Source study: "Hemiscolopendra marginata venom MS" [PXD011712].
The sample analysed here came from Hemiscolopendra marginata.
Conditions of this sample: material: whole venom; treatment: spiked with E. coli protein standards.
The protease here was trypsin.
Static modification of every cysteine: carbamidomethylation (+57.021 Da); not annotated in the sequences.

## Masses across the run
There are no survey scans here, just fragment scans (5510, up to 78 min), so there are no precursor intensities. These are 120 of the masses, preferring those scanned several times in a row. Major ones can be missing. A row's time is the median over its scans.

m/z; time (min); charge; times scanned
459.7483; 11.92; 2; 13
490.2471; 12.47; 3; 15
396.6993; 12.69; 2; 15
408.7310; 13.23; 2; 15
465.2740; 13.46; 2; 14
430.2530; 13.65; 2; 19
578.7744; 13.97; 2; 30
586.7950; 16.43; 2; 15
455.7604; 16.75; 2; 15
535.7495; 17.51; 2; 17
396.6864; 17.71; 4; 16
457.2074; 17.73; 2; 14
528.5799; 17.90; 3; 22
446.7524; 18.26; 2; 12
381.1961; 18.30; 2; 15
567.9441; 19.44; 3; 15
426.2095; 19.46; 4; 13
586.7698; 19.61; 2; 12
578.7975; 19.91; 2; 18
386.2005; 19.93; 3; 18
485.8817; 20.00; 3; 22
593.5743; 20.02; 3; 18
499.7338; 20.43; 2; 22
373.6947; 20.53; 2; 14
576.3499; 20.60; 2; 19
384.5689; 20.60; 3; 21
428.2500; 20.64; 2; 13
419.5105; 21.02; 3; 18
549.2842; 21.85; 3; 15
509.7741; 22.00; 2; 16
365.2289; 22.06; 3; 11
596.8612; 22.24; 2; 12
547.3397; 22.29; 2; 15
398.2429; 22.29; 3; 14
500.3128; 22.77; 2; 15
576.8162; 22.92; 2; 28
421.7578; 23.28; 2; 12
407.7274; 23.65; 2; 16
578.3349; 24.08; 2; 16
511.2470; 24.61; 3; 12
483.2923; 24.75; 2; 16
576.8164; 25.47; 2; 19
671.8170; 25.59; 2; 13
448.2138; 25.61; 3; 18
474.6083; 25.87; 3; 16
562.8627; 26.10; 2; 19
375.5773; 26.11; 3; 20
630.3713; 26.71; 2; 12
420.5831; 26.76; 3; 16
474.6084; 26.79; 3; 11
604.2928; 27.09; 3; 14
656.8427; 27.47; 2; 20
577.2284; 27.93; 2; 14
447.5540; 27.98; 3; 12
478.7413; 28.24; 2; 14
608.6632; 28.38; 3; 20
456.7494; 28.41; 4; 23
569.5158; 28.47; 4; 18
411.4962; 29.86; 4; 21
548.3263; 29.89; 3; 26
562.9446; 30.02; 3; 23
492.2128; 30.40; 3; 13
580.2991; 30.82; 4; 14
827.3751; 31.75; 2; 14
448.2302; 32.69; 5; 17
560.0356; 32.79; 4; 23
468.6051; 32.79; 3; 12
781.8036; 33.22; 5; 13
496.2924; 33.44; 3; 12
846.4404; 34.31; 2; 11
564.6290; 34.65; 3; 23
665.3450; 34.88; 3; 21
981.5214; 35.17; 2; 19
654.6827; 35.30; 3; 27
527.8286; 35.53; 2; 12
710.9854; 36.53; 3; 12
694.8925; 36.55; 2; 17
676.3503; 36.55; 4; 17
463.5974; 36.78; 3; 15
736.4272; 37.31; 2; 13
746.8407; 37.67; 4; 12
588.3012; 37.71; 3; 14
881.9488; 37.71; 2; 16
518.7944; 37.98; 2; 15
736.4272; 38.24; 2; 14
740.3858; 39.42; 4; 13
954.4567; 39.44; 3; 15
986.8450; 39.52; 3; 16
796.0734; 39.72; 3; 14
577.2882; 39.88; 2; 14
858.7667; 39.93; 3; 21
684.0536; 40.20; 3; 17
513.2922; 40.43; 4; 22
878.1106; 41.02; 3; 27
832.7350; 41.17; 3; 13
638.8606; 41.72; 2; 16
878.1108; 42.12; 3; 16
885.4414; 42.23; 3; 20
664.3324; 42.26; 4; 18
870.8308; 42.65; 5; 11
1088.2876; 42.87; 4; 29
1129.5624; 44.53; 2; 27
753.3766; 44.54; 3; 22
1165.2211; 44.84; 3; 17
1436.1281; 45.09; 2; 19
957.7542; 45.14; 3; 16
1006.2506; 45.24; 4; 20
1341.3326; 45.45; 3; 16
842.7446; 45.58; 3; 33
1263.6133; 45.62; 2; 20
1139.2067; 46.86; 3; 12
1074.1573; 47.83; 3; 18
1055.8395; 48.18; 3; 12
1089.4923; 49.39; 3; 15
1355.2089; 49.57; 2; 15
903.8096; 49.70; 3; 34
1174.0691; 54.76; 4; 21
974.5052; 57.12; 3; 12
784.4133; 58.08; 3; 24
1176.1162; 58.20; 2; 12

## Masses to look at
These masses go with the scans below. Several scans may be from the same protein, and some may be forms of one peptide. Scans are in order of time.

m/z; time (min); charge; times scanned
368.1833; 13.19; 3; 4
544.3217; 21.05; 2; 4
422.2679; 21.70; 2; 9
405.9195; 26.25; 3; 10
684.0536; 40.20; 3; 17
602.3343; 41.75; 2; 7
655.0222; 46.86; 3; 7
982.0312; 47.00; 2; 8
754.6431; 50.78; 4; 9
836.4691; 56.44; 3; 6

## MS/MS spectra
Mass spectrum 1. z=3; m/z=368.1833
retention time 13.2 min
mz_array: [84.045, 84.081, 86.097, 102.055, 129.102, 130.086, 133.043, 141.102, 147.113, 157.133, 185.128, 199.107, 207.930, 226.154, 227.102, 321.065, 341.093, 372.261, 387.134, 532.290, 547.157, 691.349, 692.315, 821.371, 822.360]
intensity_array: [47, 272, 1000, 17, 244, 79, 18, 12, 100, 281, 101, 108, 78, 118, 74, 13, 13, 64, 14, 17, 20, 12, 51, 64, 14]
Peptide call: LAPECCPKK
Probability: 99%
Peak identities:
mz,ion
84.045,Imm-E-H2O
84.081,Imm-K-NH3
86.097,Imm-L/I
102.055,Imm-E
129.102,y1-H2O
130.086,y1-NH3
133.043,Imm-C(cam)
147.113,y1
157.133,a2
185.128,b2
199.107,int(PE-CO)
226.154,int(PK)
227.102,int(PE)
321.065,int(CC)
372.261,y3
387.134,int(PEC)
532.290,y4
692.315,y5
821.371,y6

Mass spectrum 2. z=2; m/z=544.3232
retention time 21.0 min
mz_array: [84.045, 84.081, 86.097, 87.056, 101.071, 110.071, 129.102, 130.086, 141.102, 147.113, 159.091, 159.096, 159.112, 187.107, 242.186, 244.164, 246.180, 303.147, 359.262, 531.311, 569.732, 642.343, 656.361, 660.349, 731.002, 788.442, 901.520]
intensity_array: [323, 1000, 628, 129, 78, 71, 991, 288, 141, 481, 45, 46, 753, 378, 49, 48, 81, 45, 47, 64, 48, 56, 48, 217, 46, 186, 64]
Peptide call: SVLKEGDIVK
Probability: 99%
Peak identities:
mz,ion
84.045,Imm-E-H2O
84.081,Imm-K-NH3
86.097,Imm-L/I
129.102,y1-H2O
130.086,y1-NH3
147.113,y1
159.112,a2
187.107,b2
242.186,int(LK)
246.180,y2
359.262,y3
531.311,y5
642.343,y6-H2O
660.349,y6
788.442,y7
901.520,y8

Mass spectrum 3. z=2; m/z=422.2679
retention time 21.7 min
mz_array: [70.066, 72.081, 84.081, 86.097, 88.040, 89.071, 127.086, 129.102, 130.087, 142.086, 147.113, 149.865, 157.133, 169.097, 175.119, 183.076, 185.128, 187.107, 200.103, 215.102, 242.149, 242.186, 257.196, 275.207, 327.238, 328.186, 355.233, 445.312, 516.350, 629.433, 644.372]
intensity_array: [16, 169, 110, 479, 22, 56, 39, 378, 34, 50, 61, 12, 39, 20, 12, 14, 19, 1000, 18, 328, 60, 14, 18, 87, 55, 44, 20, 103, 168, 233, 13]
Peptide call: DVLAGLKK
Probability: 99%
Peak identities:
mz,ion
72.081,Imm-V
84.081,Imm-K-NH3
86.097,Imm-L/I
88.040,a1
129.102,y1-H2O
130.087,y1-NH3
147.113,y1
157.133,int(LA-CO)
185.128,int(LA)
187.107,a2
215.102,b2
242.149,int(LAG)
242.186,int(LK)
257.196,y2-H2O
275.207,y2
328.186,b3
355.233,int(LAGL)
445.312,y4
516.350,y5
629.433,y6

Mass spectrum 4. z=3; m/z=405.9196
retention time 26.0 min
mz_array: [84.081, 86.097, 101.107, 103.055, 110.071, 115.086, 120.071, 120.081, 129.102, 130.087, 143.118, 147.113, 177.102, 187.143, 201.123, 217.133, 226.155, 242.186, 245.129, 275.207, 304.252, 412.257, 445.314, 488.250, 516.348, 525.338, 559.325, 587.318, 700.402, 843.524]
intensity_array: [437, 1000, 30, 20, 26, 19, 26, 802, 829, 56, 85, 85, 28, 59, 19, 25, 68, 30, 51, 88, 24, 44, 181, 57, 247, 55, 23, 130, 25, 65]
Compared with scan 3, the neutral mass is about 372.22 Da heavier. The peaks in common include that scan's y1, y2, y4 and y5. Shifted by that mass: that scan's b2 to 587.318 (b5 here), b3 to 700.402 (b6 here).
Peptide call: FPKDVLAGLKK
Probability: 99%
Peak identities:
mz,ion
84.081,Imm-K-NH3
86.097,Imm-L/I
101.107,Imm-K
120.081,Imm-F
129.102,y1-H2O
130.087,y1-NH3
147.113,y1
217.133,a2
226.155,int(PK)
242.186,int(LK)
245.129,b2
275.207,y2
445.314,y4
488.250,b4
516.348,y5
559.325,a5
587.318,b5
700.402,b6
843.524,y8

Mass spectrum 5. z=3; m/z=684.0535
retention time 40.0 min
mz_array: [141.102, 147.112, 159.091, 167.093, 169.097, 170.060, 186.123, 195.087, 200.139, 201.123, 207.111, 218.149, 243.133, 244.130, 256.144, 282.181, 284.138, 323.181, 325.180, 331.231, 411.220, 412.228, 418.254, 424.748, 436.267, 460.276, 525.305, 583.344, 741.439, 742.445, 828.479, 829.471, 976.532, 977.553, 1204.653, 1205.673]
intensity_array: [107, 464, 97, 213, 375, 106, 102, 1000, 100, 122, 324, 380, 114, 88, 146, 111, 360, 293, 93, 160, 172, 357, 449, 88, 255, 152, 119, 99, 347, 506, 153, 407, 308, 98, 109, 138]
Peptide call: HGKLPWKDLFSPAIELAK
Probability: 99%
Peak identities:
mz,ion
141.102,int(PA-CO)
147.112,y1
159.091,Imm-W
167.093,a2
169.097,int(PA)
186.123,int(GK)
195.087,b2
200.139,y2-H2O
201.123,y2-NH3
218.149,y2
243.133,int(IE)
244.130,int(KD)
256.144,int(PW-CO)
282.181,int(PAI)
284.138,int(PW)
323.181,b3
331.231,y3
411.220,int(PAIE)
418.254,b4-H2O
436.267,b4
460.276,y4
741.439,y7
828.479,y8
829.471,b7-H2O
1204.653,b10-H2O

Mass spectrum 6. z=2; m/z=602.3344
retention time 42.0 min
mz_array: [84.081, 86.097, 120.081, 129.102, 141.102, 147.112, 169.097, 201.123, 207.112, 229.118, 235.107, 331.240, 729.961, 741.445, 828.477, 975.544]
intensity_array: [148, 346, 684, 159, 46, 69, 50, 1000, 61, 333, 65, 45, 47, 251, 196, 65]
Against scan 5, this peptide measures about 846.48 Da lighter. Recurring here: scan 5's y1, y7 and y8.
Peptide call: DLFSPAIELAK
Probability: 99%
Peak identities:
mz,ion
84.081,Imm-K-NH3
86.097,Imm-L/I
120.081,Imm-F
129.102,y1-H2O
141.102,int(PA-CO)
147.112,y1
169.097,int(PA)
201.123,a2
207.112,int(FS-CO)
229.118,b2
235.107,int(FS)
741.445,y7
828.477,y8
975.544,y9

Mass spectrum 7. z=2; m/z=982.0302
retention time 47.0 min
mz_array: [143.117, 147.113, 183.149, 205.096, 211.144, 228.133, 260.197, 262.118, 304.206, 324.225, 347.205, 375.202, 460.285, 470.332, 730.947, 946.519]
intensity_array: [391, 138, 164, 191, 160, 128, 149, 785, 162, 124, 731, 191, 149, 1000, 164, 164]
Peptide call: FGGILTAEDLANYQPILK
Probability: 90%
Peak identities:
mz,ion
147.113,y1
183.149,int(PI-CO)
205.096,b2
211.144,int(PI)
228.133,int(GGI)
260.197,y2
262.118,b3
324.225,int(PIL)
347.205,a4
375.202,b4
470.332,y4

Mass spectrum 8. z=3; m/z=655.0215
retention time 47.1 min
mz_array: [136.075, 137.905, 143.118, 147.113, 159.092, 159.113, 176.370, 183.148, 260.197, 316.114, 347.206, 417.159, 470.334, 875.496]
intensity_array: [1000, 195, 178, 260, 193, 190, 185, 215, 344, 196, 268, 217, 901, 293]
The same neutral mass as scan 7, at another charge and at about the same time. The peaks in common include that scan's y1, y2 and y4.
Peptide call: FGGILTAEDLANYQPILK
Probability: 60%
Runners-up: anything else (prob. 40%)
Peak identities:
mz,ion
136.075,Imm-Y
147.113,y1
260.197,y2
316.114,int(AED)
417.159,int(TAED)
470.334,y4
875.496,y7

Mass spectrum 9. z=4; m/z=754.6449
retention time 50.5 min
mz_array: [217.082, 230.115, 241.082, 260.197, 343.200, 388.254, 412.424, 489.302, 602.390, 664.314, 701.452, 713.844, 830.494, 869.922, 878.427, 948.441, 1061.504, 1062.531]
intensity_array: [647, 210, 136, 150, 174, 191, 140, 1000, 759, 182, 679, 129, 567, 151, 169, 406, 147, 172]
Peptide call: LGDERYVDLHEVISELTSEEVITQIK
Probability: 90%
Peak identities:
mz,ion
217.082,int(SE)
260.197,y2
388.254,y3
489.302,y4
602.390,y5
664.314,b11++
701.452,y6
713.844,b12++
830.494,y7
869.922,b15-NH3++
878.427,b15++
948.441,b8

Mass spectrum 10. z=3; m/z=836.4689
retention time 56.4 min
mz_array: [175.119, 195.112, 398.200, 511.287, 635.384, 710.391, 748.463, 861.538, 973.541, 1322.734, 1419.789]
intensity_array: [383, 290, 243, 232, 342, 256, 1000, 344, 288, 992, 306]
Peptide call: LSGGLTLYSVPPPGSGYILSFILR
Probability: 90%
Peak identities:
mz,ion
175.119,y1
195.112,int(PP)
511.287,b6-H2O
635.384,y5
710.391,y13++
748.463,y6
861.538,y7
973.541,b10-H2O
1322.734,y12
1419.789,y13

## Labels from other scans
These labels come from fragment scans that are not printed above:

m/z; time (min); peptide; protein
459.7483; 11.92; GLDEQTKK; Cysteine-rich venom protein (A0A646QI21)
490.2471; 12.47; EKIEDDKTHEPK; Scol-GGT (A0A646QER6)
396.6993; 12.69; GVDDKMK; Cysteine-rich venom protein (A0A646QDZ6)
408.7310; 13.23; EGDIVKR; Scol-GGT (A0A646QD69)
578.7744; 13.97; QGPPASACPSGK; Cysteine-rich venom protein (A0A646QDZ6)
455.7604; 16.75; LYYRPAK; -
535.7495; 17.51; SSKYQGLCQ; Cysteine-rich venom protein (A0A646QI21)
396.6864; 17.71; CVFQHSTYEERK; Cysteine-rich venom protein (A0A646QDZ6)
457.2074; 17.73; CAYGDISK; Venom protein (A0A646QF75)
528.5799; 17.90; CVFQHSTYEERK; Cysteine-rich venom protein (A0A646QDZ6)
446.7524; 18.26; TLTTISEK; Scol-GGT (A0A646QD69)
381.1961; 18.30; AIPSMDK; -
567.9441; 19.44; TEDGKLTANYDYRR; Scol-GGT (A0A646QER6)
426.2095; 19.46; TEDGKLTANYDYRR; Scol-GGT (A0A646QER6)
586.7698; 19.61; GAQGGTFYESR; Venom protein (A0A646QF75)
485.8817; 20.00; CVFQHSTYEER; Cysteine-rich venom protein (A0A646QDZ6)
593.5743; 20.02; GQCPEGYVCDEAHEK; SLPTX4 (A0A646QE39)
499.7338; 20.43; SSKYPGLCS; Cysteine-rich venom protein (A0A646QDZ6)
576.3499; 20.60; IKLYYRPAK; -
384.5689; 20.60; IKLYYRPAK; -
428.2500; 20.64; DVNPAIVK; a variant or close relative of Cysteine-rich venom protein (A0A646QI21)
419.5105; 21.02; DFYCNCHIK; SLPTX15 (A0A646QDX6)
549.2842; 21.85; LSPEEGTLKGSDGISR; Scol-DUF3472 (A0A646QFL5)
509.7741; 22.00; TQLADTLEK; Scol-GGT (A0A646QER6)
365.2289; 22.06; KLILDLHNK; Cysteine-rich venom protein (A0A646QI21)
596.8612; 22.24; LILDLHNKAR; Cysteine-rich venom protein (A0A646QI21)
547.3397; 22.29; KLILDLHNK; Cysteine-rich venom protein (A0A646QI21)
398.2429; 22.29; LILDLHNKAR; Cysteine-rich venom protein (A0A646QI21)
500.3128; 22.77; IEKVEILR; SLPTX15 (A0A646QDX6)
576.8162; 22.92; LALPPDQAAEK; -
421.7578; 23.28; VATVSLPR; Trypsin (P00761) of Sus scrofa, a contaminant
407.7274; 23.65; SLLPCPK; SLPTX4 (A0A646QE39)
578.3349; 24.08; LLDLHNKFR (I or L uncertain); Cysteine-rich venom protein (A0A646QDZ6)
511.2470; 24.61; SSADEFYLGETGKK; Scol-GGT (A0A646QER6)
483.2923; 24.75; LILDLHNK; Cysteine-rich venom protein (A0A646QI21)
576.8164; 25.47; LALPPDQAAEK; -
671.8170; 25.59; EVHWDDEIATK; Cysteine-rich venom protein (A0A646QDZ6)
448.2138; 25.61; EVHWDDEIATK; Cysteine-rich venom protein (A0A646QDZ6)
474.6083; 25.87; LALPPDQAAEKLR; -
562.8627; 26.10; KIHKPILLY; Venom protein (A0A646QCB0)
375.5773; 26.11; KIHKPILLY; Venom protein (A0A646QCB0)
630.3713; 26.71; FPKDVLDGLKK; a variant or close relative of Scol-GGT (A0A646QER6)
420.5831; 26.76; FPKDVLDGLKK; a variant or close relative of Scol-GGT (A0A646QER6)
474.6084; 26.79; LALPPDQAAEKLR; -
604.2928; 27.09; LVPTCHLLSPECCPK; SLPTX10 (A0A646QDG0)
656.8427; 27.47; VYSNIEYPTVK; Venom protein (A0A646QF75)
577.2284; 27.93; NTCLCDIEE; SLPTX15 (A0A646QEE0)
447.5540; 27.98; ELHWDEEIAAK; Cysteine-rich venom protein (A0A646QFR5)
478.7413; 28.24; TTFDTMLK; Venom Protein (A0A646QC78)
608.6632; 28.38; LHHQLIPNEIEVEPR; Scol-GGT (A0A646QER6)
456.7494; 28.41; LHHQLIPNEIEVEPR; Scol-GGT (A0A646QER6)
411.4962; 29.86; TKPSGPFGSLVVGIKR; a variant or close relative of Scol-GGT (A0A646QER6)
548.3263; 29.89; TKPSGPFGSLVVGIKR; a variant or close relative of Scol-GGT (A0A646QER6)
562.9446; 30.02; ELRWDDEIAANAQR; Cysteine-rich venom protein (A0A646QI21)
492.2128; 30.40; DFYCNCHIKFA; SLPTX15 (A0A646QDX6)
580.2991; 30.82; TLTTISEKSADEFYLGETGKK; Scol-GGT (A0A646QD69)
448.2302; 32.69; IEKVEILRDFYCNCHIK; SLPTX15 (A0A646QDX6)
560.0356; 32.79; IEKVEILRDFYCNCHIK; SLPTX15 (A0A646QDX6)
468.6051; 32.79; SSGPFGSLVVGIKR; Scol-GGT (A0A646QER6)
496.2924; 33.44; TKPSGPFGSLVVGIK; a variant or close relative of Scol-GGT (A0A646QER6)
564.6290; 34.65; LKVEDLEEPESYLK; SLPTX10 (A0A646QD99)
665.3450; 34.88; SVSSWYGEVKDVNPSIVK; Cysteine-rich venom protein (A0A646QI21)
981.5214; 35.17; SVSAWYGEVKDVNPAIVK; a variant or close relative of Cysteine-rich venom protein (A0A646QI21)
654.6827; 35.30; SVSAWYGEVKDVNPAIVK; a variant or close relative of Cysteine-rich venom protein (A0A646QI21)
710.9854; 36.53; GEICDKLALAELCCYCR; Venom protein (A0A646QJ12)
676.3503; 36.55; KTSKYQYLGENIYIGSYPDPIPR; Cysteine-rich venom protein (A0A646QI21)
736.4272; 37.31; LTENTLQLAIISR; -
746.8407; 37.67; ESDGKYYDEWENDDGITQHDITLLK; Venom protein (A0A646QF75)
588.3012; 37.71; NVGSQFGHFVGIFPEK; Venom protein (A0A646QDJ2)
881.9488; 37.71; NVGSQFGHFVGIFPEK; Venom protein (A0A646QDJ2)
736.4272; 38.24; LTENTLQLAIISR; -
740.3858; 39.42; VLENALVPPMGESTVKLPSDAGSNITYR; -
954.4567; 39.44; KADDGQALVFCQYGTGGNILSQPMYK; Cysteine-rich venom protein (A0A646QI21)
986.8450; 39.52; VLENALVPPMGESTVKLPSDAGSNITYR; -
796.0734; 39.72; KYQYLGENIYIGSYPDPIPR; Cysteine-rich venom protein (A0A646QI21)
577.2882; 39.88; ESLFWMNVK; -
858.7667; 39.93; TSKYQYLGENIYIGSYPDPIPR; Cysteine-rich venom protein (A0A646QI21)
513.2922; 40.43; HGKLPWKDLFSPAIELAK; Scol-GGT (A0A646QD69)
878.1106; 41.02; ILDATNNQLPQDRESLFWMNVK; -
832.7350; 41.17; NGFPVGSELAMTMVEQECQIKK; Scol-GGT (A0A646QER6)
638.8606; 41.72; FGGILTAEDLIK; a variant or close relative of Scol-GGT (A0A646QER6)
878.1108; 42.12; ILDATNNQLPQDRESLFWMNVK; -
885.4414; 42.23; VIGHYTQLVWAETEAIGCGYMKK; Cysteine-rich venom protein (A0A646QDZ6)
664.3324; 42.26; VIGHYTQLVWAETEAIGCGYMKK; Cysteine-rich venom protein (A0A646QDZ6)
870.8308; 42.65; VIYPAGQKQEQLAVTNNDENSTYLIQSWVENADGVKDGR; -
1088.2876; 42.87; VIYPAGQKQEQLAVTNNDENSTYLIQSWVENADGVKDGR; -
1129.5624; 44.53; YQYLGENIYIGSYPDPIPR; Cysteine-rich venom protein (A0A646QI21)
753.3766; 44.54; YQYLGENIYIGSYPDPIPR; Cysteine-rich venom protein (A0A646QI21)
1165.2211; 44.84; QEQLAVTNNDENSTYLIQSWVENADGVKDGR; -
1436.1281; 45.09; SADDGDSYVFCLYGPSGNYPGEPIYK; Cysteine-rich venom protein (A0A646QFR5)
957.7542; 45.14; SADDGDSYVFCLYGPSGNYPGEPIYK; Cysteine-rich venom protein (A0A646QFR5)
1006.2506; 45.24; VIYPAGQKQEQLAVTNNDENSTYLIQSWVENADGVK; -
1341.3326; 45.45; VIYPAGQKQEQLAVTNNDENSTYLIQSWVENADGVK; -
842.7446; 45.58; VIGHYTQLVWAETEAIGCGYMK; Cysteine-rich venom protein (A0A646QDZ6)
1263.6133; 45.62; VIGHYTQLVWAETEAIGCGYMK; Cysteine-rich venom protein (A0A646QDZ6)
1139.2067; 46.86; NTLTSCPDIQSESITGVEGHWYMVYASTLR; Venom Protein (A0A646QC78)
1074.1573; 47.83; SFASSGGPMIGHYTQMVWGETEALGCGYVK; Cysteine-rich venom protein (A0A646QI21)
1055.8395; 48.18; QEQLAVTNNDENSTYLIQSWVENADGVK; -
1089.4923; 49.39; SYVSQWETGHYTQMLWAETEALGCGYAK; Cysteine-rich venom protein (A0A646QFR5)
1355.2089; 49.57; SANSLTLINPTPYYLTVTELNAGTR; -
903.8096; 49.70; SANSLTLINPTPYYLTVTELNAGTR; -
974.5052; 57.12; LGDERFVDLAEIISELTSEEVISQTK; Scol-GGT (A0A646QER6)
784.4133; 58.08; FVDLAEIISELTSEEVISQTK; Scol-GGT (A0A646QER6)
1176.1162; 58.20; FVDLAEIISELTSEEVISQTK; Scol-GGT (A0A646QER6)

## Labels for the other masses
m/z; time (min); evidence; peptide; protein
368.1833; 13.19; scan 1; LAPECCPKK; SLPTX10 (A0A646QF41)
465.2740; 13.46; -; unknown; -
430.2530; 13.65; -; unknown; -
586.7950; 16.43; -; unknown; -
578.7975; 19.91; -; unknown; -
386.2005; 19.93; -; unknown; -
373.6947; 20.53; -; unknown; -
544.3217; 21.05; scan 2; SVLKEGDIVK; Scol-GGT (A0A646QD69)
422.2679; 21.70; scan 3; DVLAGLKK; Scol-GGT (A0A646QD69)
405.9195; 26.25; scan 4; FPKDVLAGLKK; Scol-GGT (A0A646QD69)
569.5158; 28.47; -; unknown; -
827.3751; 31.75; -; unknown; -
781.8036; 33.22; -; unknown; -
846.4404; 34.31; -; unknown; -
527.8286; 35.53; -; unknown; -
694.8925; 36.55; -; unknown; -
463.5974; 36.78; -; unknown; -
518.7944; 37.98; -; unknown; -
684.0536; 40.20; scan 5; HGKLPWKDLFSPAIELAK; Scol-GGT (A0A646QD69)
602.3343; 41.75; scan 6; DLFSPAIELAK; Scol-GGT (A0A646QD69)
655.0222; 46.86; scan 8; FGGILTAEDLANYQPILK (uncertain); Scol-GGT (A0A646QD69), if the peptide is right
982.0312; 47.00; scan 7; FGGILTAEDLANYQPILK; Scol-GGT (A0A646QD69)
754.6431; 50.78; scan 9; LGDERYVDLHEVISELTSEEVITQIK; Scol-GGT (A0A646QD69)
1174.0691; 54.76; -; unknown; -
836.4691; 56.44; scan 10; LSGGLTLYSVPPPGSGYILSFILR; Scol-GGT (A0A646QD69)

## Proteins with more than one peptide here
- Scans 2, 3, 4, 5, 6, 7, 9 and 10: 8 peptides of Scol-GGT (A0A646QD69, Hemiscolopendra marginata). These scans cover residues 148-165, 202-211, 246-263, 270-293, 332-357 and 520-530 of its 572 residues. Scan 8 may belong here too.